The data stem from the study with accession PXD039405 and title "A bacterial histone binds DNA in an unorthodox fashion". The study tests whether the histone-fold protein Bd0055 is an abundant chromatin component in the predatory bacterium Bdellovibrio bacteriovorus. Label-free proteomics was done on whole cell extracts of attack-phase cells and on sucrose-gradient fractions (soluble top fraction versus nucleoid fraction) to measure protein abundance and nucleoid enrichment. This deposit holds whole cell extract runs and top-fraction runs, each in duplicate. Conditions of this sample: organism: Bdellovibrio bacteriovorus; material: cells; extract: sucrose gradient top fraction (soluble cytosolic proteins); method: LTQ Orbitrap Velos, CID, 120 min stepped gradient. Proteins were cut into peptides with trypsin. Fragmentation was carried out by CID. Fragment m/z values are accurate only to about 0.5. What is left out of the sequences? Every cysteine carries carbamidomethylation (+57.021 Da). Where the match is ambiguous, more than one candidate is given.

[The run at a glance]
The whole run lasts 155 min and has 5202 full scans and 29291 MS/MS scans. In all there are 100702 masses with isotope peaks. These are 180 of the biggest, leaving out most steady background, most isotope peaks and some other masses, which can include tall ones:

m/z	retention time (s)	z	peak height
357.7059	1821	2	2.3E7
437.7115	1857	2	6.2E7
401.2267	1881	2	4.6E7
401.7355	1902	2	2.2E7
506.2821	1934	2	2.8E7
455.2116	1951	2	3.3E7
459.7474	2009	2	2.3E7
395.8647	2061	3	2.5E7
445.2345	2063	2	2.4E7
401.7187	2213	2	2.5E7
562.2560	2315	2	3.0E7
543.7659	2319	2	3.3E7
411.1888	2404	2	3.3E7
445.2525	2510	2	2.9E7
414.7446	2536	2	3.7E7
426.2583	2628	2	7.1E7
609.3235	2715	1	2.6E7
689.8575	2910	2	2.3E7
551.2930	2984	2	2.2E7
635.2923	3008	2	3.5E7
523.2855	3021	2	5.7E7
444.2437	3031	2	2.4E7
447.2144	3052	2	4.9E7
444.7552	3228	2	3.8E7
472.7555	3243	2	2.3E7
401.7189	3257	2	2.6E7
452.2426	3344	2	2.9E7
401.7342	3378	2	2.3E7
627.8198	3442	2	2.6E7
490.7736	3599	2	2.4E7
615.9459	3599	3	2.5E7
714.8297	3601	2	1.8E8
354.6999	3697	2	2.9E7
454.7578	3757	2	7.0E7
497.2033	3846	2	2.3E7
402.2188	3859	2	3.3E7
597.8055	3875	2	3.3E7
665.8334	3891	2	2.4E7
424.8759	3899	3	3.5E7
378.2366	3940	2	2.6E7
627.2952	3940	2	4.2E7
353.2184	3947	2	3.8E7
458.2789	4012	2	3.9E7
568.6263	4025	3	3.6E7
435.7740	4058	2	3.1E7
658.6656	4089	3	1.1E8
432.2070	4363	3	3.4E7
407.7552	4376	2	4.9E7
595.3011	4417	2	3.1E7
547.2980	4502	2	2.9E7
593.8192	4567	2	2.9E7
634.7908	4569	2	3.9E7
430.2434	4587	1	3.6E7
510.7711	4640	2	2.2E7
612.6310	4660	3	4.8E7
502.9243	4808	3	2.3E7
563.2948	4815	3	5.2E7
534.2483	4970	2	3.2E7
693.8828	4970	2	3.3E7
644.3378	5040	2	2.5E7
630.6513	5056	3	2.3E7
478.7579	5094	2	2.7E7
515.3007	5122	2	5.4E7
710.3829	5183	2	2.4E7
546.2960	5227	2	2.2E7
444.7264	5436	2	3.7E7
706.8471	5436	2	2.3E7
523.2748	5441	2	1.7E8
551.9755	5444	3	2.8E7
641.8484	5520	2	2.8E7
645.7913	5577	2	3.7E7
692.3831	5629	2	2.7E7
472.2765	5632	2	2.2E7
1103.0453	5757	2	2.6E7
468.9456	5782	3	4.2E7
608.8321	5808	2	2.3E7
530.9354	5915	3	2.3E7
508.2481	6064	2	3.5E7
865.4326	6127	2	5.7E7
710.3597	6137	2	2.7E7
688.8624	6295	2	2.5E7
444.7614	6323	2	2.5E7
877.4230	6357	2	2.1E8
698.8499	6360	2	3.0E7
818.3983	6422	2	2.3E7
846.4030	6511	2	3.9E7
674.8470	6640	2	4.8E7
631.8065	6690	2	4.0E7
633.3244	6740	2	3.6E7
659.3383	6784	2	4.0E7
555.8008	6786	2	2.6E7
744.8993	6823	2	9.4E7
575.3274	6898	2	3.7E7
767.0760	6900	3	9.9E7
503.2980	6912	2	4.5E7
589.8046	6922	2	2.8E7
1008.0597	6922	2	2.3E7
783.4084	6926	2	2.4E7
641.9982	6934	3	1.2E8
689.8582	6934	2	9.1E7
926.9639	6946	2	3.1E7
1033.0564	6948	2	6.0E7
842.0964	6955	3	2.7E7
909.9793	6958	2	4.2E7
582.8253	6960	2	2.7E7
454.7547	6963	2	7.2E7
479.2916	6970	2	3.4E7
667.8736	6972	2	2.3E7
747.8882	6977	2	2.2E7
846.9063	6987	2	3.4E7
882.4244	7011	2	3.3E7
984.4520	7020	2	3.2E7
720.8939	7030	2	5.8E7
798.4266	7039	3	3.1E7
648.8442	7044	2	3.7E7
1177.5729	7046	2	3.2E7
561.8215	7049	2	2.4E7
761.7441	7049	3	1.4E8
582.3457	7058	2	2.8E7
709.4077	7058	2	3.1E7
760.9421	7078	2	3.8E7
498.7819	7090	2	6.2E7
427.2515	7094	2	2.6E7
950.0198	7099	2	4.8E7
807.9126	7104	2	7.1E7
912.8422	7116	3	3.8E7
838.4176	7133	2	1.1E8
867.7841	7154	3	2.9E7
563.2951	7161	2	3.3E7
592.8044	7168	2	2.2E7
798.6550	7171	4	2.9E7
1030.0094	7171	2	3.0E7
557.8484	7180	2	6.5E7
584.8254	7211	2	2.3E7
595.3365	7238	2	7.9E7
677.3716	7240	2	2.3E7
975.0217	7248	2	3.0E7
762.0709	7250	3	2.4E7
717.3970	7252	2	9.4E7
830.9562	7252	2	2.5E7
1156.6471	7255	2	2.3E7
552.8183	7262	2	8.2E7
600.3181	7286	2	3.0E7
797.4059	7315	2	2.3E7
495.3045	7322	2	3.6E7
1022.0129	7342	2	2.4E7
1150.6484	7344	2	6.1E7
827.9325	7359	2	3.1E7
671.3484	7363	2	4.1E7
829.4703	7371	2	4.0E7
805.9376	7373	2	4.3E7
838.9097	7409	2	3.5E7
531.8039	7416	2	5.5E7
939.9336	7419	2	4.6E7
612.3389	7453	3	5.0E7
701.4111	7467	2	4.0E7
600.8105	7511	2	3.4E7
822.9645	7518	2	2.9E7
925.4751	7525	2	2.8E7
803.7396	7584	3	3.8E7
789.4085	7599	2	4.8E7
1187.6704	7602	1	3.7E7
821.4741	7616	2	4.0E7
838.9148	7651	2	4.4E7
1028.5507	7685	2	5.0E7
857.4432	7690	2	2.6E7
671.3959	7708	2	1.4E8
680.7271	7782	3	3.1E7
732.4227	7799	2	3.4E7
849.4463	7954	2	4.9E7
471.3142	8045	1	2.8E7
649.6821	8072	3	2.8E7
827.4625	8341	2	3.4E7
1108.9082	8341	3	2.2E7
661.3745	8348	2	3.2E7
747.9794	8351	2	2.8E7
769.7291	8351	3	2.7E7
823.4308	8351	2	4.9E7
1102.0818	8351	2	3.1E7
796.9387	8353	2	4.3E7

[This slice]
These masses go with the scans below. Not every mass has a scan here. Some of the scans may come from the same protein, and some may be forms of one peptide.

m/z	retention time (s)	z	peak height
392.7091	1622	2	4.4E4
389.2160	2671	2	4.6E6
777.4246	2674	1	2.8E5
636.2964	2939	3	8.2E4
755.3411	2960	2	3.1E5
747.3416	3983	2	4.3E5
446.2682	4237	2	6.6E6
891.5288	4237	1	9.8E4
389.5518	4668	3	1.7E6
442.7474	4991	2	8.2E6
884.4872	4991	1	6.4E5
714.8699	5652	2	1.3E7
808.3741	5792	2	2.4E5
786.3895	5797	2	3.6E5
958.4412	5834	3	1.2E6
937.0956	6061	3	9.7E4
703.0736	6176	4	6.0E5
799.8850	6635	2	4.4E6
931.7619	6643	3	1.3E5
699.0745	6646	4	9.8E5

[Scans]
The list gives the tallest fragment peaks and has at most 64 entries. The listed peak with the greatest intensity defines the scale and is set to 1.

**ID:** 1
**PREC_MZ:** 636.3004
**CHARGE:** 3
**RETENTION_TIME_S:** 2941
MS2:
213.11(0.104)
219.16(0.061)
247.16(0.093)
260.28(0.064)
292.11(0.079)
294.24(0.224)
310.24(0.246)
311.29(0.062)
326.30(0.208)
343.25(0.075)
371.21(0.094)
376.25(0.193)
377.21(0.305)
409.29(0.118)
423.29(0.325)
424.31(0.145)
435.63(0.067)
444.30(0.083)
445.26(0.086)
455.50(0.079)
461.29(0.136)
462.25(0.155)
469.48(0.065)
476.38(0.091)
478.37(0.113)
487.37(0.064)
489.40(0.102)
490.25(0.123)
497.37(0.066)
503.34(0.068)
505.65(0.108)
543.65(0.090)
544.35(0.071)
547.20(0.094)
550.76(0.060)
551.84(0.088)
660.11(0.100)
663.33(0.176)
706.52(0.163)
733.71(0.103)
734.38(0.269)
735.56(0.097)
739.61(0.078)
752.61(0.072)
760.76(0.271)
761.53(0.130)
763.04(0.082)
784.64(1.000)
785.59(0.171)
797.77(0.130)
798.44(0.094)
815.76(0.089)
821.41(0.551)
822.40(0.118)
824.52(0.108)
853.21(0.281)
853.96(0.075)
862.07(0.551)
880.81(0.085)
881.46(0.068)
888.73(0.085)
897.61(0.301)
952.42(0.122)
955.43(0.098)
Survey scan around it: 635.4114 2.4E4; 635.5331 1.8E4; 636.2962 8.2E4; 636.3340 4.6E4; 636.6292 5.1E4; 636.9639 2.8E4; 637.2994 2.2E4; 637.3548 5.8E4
Candidate: IAQQRDDQMSACNEIK - 90%
Fragment ions: 260.28: y2; 371.21: y3-H2O; 423.29: b4-H2O; 469.48: b8-H2O++; 478.37: b8++; 503.34: y4; 543.65: b9++; 663.33: y5; 733.71: y12++; 734.38: y6; 735.56: y6 M+1; 797.77: y13++; 821.41: y7; 822.40: y7 M+1; 824.52: b14++; 862.07: y14++; 880.81: b15++; 897.61: y15++; 952.42: y8; 955.43: b8

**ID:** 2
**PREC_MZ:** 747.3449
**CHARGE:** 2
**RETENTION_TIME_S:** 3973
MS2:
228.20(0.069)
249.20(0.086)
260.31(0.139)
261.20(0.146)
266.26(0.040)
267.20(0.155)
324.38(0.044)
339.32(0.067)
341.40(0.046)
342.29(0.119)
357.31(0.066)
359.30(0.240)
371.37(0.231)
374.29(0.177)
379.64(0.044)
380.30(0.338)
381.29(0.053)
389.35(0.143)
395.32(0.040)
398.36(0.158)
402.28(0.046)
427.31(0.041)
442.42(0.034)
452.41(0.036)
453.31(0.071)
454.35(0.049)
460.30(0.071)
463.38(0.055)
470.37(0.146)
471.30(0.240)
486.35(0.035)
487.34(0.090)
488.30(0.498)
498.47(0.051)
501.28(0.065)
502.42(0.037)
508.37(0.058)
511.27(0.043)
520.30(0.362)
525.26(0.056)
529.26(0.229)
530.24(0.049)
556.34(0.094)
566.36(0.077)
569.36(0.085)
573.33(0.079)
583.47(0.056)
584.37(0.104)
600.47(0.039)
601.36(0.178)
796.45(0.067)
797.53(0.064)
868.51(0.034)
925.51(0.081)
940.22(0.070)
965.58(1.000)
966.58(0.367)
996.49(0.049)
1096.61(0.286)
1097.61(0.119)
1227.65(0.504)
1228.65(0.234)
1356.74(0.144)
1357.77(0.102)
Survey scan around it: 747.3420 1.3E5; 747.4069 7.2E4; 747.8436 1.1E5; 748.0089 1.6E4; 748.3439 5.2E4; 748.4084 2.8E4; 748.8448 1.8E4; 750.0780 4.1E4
Candidate: HEMMPAVEASTYK - 99%
Fragment ions: 249.20: b2-H2O; 267.20: b2; 380.30: b3-H2O; 381.29: b3-H2O M+1; 398.36: b3; 498.47: y4; 501.28: a4; 511.27: b4-H2O; 529.26: b4; 530.24: b4 M+1; 569.36: y5; 796.45: b7; 868.51: y8; 925.51: b8; 965.58: y9; 966.58: y9 M+1; 996.49: b9; 1096.61: y10; 1097.61: y10 M+1; 1227.65: y11; 1228.65: y11 M+1; 1356.74: y12; 1357.77: y12 M+1

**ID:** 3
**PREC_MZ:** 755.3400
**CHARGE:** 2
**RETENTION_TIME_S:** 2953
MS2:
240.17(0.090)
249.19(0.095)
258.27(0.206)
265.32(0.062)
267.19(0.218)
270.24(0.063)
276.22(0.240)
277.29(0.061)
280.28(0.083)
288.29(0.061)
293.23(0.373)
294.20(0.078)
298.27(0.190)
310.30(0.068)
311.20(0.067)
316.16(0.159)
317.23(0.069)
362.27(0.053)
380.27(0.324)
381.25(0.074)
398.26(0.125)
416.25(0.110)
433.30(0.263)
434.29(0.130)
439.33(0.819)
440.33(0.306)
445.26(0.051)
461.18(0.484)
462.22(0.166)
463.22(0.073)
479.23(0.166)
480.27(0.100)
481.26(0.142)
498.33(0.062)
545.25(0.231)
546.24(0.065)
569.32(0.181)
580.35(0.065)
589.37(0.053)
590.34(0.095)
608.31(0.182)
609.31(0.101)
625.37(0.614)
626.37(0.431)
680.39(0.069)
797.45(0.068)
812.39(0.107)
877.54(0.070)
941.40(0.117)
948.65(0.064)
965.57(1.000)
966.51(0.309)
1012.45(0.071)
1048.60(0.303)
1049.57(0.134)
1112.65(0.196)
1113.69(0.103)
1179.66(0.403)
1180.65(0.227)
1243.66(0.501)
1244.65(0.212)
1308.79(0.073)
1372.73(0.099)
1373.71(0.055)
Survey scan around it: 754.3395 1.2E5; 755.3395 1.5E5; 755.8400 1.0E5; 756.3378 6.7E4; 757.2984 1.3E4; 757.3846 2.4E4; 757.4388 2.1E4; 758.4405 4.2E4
Relative to scan 2, the neutral mass is about 15.99 Da heavier. Shared peaks include scan 2's b2, b3, y4, y5 and y9. Moved by the same mass: that scan's b4 to 545.25, b7 to 812.39, b8 to 941.40, b9 to 1012.45, y10 to 1112.65.
Candidate: HEMM[+15.9949]PAVEASTYK - 99%
Fragment ions: 249.19: b2-H2O; 267.19: b2; 293.23: y2-NH3; 310.30: y2; 380.27: b3-H2O; 381.25: b3-H2O M+1; 398.26: b3; 481.26: y4-NH3; 498.33: y4; 545.25: b4; 546.24: b4 M+1; 569.32: y5; 680.39: y6-H2O; 797.45: y7; 812.39: b7; 941.40: b8; 948.65: y9-NH3; 965.57: y9; 966.51: y9 M+1; 1012.45: b9; 1112.65: y10; 1113.69: y10 M+1; 1243.66: y11; 1244.65: y11 M+1; 1372.73: y12; 1373.71: y12 M+1

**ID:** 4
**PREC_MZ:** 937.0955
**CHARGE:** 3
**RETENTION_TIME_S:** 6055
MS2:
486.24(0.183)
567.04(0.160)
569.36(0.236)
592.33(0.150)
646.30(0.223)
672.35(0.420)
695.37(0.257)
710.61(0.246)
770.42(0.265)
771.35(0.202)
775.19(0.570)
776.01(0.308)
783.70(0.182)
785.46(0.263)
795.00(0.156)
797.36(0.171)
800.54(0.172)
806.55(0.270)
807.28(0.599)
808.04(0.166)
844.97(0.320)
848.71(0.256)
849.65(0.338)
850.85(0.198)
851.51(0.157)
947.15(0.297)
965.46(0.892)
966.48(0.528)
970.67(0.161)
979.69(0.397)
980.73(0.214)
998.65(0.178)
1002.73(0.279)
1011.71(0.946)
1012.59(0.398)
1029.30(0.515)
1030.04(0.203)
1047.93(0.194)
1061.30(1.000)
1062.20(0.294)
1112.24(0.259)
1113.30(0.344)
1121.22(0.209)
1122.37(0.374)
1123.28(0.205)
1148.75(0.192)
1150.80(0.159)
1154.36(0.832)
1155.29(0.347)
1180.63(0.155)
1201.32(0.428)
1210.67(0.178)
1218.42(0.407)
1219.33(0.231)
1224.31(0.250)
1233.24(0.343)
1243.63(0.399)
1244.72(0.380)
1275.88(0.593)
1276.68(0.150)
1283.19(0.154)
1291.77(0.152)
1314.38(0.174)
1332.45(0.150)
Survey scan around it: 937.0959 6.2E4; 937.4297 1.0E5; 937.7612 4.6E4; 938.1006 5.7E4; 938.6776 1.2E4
Against scan 3, the neutral mass is about 1299.60 Da heavier. The peaks in common include scan 3's y5, y7, y9 and y11.
Candidate: QMDQWVELNRHEMM[+15.9949]PAVEASTYK - 80% or QMDQWVELNRHEM[+15.9949]MPAVEASTYK - 15%
Too few site-determining ions to place the modification firmly.
Fragment ions (first sequence): 486.24: b4-NH3; 569.36: y5; 770.42: b6-H2O; 797.36: y7; 800.54: b20+++; 849.65: b13++; 947.15: y16++; 965.46: y9; 966.48: y9 M+1; 1011.71: y17++; 1061.30: y18++; 1121.22: b18++; 1154.36: y19++; 1218.42: y20++; 1243.63: y11; 1244.72: y11 M+1; 1275.88: y21++

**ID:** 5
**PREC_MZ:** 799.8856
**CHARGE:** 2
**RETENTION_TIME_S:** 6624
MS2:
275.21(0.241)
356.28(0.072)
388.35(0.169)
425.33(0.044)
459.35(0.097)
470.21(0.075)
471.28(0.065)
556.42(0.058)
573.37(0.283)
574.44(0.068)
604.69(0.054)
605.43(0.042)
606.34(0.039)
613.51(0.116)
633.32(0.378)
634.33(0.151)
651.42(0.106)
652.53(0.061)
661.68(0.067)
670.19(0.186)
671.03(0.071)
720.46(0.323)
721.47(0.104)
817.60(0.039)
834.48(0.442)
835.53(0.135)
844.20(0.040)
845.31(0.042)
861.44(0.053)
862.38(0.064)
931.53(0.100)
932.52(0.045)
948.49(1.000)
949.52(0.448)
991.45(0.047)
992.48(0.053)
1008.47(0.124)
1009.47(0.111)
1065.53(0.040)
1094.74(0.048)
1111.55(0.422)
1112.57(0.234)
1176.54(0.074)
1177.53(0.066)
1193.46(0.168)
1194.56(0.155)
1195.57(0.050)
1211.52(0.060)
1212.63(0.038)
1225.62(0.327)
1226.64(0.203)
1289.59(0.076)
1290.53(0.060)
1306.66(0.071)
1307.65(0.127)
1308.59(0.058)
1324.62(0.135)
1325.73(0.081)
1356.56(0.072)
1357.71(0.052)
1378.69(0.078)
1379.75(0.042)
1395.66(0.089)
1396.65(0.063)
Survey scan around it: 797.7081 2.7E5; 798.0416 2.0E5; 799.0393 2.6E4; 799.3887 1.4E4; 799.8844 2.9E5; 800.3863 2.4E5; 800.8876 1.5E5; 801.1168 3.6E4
Candidate: ELMNYNNFNAIAGK - 99%
Fragment ions: 275.21: y3; 356.28: b3-H2O; 388.35: y4; 459.35: y5; 470.21: b4-H2O; 573.37: y6; 574.44: y6 M+1; 613.51: y11++; 633.32: b5-H2O; 651.42: b5; 720.46: y7; 721.47: y7 M+1; 834.48: y8; 835.53: y8 M+1; 861.44: b7-H2O; 862.38: b7-NH3; 931.53: y9-NH3; 932.52: y9-NH3 M+1; 948.49: y9; 949.52: y9 M+1; 1008.47: b8-H2O; 1111.55: y10; 1112.57: y10 M+1; 1193.46: b10-H2O; 1211.52: b10; 1212.63: b10 M+1; 1225.62: y11; 1226.64: y11 M+1; 1306.66: b11-H2O; 1307.65: b11-NH3; 1308.59: b11-NH3 M+1; 1324.62: b11; 1325.73: b11 M+1; 1356.56: y12; 1357.71: y12 M+1; 1378.69: b12-NH3; 1379.75: b12-NH3 M+1; 1395.66: b12; 1396.65: b12 M+1

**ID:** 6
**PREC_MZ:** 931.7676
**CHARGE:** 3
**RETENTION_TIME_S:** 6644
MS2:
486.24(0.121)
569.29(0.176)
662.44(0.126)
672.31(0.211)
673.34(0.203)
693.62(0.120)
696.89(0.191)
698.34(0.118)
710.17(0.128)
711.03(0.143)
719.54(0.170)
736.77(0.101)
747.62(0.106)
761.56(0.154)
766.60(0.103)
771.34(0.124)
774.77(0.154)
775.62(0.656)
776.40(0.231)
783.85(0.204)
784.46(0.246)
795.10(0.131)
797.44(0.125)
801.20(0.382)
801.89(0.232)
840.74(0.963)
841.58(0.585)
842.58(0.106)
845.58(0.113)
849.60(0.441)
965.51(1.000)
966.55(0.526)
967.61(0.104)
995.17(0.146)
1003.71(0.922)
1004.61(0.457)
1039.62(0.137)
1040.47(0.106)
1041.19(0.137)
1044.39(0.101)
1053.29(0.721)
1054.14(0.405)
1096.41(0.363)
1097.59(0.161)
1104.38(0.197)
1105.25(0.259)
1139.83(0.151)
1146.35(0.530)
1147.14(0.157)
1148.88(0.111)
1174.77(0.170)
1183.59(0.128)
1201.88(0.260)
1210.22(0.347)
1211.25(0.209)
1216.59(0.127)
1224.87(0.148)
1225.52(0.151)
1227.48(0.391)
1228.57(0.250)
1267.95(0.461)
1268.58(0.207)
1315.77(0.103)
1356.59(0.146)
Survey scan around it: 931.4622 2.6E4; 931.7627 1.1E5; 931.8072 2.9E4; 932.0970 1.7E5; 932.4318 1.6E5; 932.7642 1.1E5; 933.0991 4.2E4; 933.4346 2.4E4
Relative to scan 2, this peptide measures about 1299.61 Da heavier. Recurring here: scan 2's y5, y9, y10, y11 and y12.
Candidate: QMDQWVELNRHEMMPAVEASTYK - 99%
Fragment ions: 569.29: y5; 698.34: y6; 719.54: b11++; 747.62: y13++; 783.85: b12++; 797.44: y7; 845.58: y21+++; 849.60: b13++; 965.51: y9; 966.55: y9 M+1; 1003.71: y17++; 1039.62: b17-H2O++; 1053.29: y18++; 1096.41: y10; 1097.59: y10 M+1; 1146.35: y19++; 1148.88: b19++; 1210.22: y20++; 1227.48: y11; 1228.57: y11 M+1; 1267.95: y21++; 1356.59: y12

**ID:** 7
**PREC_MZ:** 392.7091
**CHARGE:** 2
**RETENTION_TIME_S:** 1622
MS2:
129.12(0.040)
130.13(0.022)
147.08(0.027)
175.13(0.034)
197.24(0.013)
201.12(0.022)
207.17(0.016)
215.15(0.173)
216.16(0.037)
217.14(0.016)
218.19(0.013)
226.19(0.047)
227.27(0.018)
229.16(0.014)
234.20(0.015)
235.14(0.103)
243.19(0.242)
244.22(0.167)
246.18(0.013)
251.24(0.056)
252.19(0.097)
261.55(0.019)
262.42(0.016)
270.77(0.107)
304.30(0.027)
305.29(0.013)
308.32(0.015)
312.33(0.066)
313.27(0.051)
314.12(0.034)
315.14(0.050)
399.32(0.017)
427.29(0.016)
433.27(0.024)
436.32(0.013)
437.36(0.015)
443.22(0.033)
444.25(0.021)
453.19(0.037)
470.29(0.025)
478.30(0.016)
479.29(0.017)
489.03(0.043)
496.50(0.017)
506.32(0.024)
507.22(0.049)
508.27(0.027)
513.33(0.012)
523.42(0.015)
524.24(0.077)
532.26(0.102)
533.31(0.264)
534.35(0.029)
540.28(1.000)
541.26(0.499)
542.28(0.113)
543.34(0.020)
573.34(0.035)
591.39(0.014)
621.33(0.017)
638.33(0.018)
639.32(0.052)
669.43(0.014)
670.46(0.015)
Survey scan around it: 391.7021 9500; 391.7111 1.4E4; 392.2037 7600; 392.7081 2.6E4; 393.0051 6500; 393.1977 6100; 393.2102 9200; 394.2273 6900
Candidate: NHFAAPK - 99%
Fragment ions: 129.12: y1-H2O; 147.08: y1; 226.19: y2-H2O; 235.14: b2-NH3; 252.19: b2; 315.14: y3; 453.19: b4-NH3; 470.29: b4; 524.24: b5-NH3; 533.31: y5; 534.35: y5 M+1

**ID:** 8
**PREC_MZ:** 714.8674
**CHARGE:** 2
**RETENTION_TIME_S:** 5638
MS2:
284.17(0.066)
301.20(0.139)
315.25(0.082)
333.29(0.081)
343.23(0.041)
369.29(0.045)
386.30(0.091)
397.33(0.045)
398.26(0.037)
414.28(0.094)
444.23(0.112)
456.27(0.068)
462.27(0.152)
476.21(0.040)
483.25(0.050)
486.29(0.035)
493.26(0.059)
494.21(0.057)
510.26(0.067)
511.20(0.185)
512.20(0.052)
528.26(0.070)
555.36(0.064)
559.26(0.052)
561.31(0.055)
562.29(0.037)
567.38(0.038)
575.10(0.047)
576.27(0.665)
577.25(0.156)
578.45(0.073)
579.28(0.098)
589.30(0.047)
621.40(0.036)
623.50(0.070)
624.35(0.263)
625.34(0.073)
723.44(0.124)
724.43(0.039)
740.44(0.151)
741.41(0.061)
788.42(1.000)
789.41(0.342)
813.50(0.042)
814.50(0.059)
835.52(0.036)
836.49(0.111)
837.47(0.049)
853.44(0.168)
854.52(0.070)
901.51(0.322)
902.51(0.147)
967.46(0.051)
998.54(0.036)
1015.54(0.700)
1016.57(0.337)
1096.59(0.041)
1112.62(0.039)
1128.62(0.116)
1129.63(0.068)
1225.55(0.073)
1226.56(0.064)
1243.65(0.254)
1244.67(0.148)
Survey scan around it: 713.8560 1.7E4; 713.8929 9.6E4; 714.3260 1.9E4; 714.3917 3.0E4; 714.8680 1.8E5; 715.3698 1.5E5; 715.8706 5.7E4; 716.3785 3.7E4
Candidate: GQDINLVLNEEGK - 99%
Fragment ions: 284.17: b3-NH3; 301.20: b3; 315.25: y3-H2O; 333.29: y3; 414.28: b4; 444.23: y4-H2O; 462.27: y4; 510.26: b5-H2O; 511.20: b5-NH3; 512.20: b5-NH3 M+1; 528.26: b5; 559.26: y5-NH3; 576.27: y5; 577.25: y5 M+1; 624.35: b6-NH3; 625.34: b6-NH3 M+1; 723.44: b7-NH3; 724.43: b7-NH3 M+1; 740.44: b7; 741.41: b7 M+1; 788.42: y7; 789.41: y7 M+1; 835.52: b8-H2O; 836.49: b8-NH3; 837.47: b8-NH3 M+1; 853.44: b8; 854.52: b8 M+1; 901.51: y8; 902.51: y8 M+1; 967.46: b9; 998.54: y9-NH3; 1015.54: y9; 1016.57: y9 M+1; 1096.59: b10; 1128.62: y10; 1129.63: y10 M+1; 1243.65: y11; 1244.67: y11 M+1

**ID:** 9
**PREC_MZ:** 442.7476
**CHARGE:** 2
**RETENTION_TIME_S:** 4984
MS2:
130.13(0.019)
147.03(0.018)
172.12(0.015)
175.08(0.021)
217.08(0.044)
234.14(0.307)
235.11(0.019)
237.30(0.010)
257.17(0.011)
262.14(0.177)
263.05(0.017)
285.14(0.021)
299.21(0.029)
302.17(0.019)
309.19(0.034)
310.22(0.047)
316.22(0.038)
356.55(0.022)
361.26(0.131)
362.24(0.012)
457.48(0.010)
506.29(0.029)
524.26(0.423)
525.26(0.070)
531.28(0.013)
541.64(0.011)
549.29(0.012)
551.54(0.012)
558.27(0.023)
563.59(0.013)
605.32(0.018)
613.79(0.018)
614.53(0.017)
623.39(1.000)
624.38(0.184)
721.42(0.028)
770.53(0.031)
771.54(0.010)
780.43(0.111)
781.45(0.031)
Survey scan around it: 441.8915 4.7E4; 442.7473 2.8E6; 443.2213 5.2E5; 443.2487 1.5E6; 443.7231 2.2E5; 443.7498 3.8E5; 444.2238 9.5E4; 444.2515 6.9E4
Candidate: NFVLTYK - 99%
Fragment ions: 234.14: a2; 262.14: b2; 310.22: y2; 361.26: b3; 362.24: b3 M+1; 506.29: y4-H2O; 524.26: y4; 525.26: y4 M+1; 558.27: b5-NH3; 623.39: y5; 624.38: y5 M+1; 721.42: b6-NH3; 770.53: y6; 771.54: y6 M+1

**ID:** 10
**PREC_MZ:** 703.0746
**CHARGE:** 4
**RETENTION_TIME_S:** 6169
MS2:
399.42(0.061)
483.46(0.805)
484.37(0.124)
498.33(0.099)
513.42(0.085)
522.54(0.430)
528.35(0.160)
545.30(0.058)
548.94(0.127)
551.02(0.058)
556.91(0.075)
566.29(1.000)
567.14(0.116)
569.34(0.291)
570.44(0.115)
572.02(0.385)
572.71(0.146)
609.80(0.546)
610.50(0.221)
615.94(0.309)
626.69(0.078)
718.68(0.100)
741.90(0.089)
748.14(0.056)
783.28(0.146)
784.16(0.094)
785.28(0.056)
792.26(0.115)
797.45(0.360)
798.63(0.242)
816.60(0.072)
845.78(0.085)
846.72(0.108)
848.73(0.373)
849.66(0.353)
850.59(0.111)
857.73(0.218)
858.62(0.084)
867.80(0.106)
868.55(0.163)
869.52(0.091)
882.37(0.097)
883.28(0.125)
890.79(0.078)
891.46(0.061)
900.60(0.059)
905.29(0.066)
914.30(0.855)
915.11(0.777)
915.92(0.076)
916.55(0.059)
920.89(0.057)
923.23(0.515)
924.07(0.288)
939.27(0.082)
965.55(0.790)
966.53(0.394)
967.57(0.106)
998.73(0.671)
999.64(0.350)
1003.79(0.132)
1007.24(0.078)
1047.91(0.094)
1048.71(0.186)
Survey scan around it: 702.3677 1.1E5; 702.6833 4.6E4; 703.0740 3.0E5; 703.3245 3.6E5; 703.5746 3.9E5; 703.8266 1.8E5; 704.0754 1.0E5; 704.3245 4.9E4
Relative to scan 6, the neutral mass is about 15.99 Da heavier. Shared peaks include that scan's y5, y7, y9, y17++ and y21+++. Moved by the same mass, divided by the ion's charge: that scan's b12++ to 792.26, b13++ to 857.73.
Candidate: QM[+15.9949]DQWVELNRHEMMPAVEASTYK - 80% or QMDQWVELNRHEM[+15.9949]MPAVEASTYK - 10% or QMDQWVELNRHEMM[+15.9949]PAVEASTYK - 5%
Too few site-determining ions to place the modification firmly.
Fragment ions (first sequence): 399.42: y7++; 483.46: y9++; 498.33: y4; 548.94: y10++; 569.34: y5; 570.44: y5 M+1; 615.94: b14+++; 626.69: y16+++; 792.26: b12++; 797.45: y7; 816.60: y14-H2O++; 845.78: y21+++; 857.73: b13++; 868.55: y8; 869.52: y8 M+1; 882.37: y15++; 923.23: b14++; 939.27: y16++; 965.55: y9; 966.53: y9 M+1; 1003.79: y17++; 1007.24: b16++

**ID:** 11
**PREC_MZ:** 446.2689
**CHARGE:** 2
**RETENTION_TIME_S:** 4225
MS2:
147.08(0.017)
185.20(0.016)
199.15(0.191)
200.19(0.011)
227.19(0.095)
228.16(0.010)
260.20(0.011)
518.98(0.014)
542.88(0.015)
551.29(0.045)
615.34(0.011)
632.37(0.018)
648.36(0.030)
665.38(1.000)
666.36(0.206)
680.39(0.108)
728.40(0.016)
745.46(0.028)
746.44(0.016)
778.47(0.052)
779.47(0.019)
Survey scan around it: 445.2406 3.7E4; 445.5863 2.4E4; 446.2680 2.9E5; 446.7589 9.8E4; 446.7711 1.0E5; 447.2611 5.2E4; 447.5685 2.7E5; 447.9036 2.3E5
Candidate: LINQYLK - 99%
Fragment ions: 199.15: a2; 227.19: b2; 260.20: y2; 551.29: y4; 632.37: b5; 648.36: y5-NH3; 665.38: y5; 666.36: y5 M+1; 745.46: b6; 746.44: b6 M+1; 778.47: y6; 779.47: y6 M+1

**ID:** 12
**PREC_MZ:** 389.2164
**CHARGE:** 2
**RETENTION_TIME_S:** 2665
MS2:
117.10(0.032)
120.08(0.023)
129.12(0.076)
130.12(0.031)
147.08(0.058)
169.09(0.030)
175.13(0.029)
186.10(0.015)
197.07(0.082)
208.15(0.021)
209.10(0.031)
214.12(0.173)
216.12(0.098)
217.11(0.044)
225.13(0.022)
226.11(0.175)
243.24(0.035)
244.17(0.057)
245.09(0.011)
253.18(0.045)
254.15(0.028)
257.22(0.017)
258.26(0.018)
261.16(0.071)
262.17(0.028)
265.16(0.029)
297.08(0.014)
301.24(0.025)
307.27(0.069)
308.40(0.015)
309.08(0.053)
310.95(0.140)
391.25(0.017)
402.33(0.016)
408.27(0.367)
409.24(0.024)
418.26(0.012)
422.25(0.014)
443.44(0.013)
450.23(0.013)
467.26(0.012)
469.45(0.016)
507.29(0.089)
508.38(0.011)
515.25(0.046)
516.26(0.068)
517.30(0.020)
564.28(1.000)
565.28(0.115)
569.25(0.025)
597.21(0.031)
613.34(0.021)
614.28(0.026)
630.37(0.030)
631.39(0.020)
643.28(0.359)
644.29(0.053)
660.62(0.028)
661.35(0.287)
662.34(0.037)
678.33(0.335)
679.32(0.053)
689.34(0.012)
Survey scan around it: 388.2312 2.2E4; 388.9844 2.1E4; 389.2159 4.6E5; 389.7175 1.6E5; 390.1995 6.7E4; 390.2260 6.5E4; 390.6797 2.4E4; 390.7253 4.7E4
Candidate: VNGVNFK - 85%
Fragment ions: 120.08: imm F; 129.12: y1-H2O; 147.08: y1; 197.07: b2-NH3; 214.12: b2; 253.18: b3-H2O; 408.27: y3; 409.24: y3 M+1; 507.29: y4; 508.38: y4 M+1; 564.28: y5; 565.28: y5 M+1; 613.34: b6-H2O; 614.28: b6-NH3; 661.35: y6-NH3; 662.34: y6-NH3 M+1; 678.33: y6; 679.32: y6 M+1

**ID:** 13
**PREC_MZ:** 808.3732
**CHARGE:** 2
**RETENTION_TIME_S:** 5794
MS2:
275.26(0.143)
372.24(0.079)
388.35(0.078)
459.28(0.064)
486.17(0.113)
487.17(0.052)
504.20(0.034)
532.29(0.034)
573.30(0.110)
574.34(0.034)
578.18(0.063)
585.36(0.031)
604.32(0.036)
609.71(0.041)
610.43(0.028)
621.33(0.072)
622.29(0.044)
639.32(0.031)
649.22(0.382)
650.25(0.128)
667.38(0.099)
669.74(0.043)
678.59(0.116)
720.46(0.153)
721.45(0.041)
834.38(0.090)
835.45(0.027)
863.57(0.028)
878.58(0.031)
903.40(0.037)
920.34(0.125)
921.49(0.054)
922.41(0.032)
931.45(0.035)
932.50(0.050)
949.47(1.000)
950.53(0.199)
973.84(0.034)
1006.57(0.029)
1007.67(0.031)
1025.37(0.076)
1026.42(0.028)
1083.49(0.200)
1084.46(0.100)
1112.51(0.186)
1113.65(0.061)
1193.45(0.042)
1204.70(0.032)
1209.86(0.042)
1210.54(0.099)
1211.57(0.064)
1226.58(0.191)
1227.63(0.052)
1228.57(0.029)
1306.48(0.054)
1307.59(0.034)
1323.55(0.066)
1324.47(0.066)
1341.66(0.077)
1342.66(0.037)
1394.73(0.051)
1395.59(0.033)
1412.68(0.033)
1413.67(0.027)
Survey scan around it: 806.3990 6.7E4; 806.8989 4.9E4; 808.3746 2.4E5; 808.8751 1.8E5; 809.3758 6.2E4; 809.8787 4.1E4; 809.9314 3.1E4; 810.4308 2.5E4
Compared with scan 5, the neutral mass is about 16.98 Da heavier. The peaks in common include that scan's y3, y4, y5, y6, y7 and y8. Moved by the same mass: that scan's b11 to 1341.66, b12 to 1412.68.
Candidate: ELM[+15.9949]NYN[+0.9840]NFNAIAGK - 60% or ELM[+15.9949]NYNN[+0.9840]FNAIAGK - 35%
Too few site-determining ions to place the modification firmly.
Fragment ions (first sequence): 275.26: y3; 372.24: b3-H2O; 388.35: y4; 459.28: y5; 486.17: b4-H2O; 504.20: b4; 573.30: y6; 574.34: y6 M+1; 639.32: a5; 649.22: b5-H2O; 667.38: b5; 720.46: y7; 721.45: y7 M+1; 834.38: y8; 835.45: y8 M+1; 931.45: y9-H2O; 932.50: y9-NH3; 949.47: y9; 950.53: y9 M+1; 1025.37: b8-H2O; 1112.51: y10; 1113.65: y10 M+1; 1210.54: b10-H2O; 1226.58: y11; 1227.63: y11 M+1; 1323.55: b11-H2O; 1324.47: b11-NH3; 1341.66: b11; 1342.66: b11 M+1; 1394.73: b12-H2O; 1412.68: b12; 1413.67: b12 M+1

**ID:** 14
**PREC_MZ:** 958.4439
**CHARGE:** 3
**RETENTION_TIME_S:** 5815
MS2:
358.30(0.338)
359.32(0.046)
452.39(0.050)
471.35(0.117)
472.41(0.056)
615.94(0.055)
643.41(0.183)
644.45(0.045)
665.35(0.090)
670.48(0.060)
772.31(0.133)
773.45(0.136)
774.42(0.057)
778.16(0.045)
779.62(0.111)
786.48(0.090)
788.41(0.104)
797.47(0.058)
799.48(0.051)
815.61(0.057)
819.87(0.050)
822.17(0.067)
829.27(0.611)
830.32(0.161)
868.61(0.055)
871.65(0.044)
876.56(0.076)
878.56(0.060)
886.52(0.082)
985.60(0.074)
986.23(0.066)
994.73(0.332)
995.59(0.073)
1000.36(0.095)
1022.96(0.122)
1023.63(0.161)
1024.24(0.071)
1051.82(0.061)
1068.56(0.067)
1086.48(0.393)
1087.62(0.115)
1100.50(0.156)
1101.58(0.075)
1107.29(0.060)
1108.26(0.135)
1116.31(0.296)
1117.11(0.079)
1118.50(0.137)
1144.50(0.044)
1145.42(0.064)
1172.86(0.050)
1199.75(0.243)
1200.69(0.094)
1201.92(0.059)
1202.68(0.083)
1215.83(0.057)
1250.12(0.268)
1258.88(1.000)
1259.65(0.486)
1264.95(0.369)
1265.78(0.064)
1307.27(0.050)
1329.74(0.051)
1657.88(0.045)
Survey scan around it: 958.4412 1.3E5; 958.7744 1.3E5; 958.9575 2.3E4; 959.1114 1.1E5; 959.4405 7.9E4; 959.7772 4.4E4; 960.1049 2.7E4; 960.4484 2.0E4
Candidate: ESEPSESESRPSCLVIEAGGEGDLPGGK - 99%
Fragment ions: 358.30: y4; 359.32: y4 M+1; 471.35: y5; 643.41: y7; 644.45: y7 M+1; 772.31: y8; 779.62: b14-H2O++; 786.48: y16++; 788.41: b14++; 829.27: y9; 830.32: y9 M+1; 878.56: y18++; 886.52: y10; 985.60: b18-H2O++; 994.73: b18++; 1000.36: y20++; 1022.96: b19++; 1051.82: b20++; 1068.56: y12-H2O; 1086.48: y12; 1087.62: y12 M+1; 1100.50: b10-H2O; 1101.58: b10-H2O M+1; 1108.26: y22++; 1116.31: b21++; 1118.50: b10; 1144.50: b22++; 1172.86: y23++; 1199.75: y13; 1200.69: y13 M+1; 1258.88: b24++; 1264.95: y25++; 1307.27: b25++

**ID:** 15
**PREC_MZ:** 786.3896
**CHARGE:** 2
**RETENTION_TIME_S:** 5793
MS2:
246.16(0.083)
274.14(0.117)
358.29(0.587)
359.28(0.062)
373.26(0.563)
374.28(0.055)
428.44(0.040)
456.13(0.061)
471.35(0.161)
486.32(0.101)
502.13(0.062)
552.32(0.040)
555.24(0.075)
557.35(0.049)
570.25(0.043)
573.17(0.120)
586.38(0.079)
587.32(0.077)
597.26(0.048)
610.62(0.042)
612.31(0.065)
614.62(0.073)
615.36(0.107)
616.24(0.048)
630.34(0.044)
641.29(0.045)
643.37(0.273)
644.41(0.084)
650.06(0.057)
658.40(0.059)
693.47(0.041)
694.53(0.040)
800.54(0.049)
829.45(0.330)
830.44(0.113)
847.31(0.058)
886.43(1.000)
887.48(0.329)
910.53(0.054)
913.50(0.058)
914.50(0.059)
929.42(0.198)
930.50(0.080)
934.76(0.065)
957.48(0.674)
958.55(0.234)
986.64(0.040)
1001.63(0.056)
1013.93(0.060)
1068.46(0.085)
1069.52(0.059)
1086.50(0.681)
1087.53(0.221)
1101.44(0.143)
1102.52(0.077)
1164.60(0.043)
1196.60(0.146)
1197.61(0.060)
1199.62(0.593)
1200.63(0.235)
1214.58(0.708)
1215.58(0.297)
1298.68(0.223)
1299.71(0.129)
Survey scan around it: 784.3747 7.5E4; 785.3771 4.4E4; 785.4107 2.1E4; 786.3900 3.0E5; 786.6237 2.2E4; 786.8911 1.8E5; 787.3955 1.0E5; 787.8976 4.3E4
Compared with scan 14, the neutral mass is about 1301.55 Da lighter. Recurring here: that scan's y4, y5, y7, y9, y10, y12 and y13.
Candidate: CLVIEAGGEGDLPGGK - 99%
Fragment ions: 246.16: a2; 274.14: b2; 358.29: y4; 359.28: y4 M+1; 373.26: b3; 374.28: b3 M+1; 471.35: y5; 486.32: b4; 586.38: y6; 597.26: b5-H2O; 615.36: b5; 616.24: b5 M+1; 643.37: y7; 644.41: y7 M+1; 650.06: y14++; 658.40: a6; 800.54: b8; 829.45: y9; 830.44: y9 M+1; 886.43: y10; 887.48: y10 M+1; 929.42: b9; 930.50: b9 M+1; 957.48: y11; 958.55: y11 M+1; 1068.46: y12-H2O; 1086.50: y12; 1087.53: y12 M+1; 1101.44: b11; 1102.52: b11 M+1; 1196.60: b12-H2O; 1199.62: y13; 1200.63: y13 M+1; 1214.58: b12; 1215.58: b12 M+1; 1298.68: y14; 1299.71: y14 M+1

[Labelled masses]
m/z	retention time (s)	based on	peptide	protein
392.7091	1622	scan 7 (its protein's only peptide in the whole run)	NHFAAPK	Zinc protease (Q6MGQ5) (rests on one peptide)
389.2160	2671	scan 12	VNGVNFK	Uncharacterized protein (Q6MLF3)
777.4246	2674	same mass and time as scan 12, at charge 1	VNGVNFK	Uncharacterized protein (Q6MLF3)
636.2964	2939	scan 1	IAQQRDDQMSACNEIK	Uncharacterized protein (Q6MLF3)
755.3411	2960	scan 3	HEMM[+15.9949]PAVEASTYK	Uncharacterized protein (Q6MLF3)
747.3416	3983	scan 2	HEMMPAVEASTYK	Uncharacterized protein (Q6MLF3)
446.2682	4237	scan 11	LINQYLK	Uncharacterized protein (Q6MLF3)
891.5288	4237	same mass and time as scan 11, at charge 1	LINQYLK	Uncharacterized protein (Q6MLF3)
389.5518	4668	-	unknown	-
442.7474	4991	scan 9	NFVLTYK	Uncharacterized protein (Q6MLF3)
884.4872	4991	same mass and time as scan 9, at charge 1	NFVLTYK	Uncharacterized protein (Q6MLF3)
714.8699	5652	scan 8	GQDINLVLNEEGK	Uncharacterized protein (Q6MLF3)
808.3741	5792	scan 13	ELM[+15.9949]NYN[+0.9840]NFNAIAGK (site uncertain)	Uncharacterized protein (Q6MLF3)
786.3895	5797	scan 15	CLVIEAGGEGDLPGGK	Uncharacterized protein (Q6MLF3)
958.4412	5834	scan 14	ESEPSESESRPSCLVIEAGGEGDLPGGK	Uncharacterized protein (Q6MLF3)
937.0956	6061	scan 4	QMDQWVELNRHEMM[+15.9949]PAVEASTYK (site uncertain)	Uncharacterized protein (Q6MLF3)
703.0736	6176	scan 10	QM[+15.9949]DQWVELNRHEMMPAVEASTYK (site uncertain)	Uncharacterized protein (Q6MLF3)
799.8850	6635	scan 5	ELMNYNNFNAIAGK	Uncharacterized protein (Q6MLF3)
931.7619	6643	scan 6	QMDQWVELNRHEMMPAVEASTYK	Uncharacterized protein (Q6MLF3)
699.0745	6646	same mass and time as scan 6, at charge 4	QMDQWVELNRHEMMPAVEASTYK	Uncharacterized protein (Q6MLF3)

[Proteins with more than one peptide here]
- Scans 1, 2, 3, 4, 5, 6, 8, 9, 10, 11, 12, 13, 14 and 15: 10 peptides of Uncharacterized protein (Bd2058, Q6MLF3). These scans cover residues 52-58, 87-109, 142-148, 151-164, 187-193, 361-373, 408-423 and 474-501 of its 621 residues.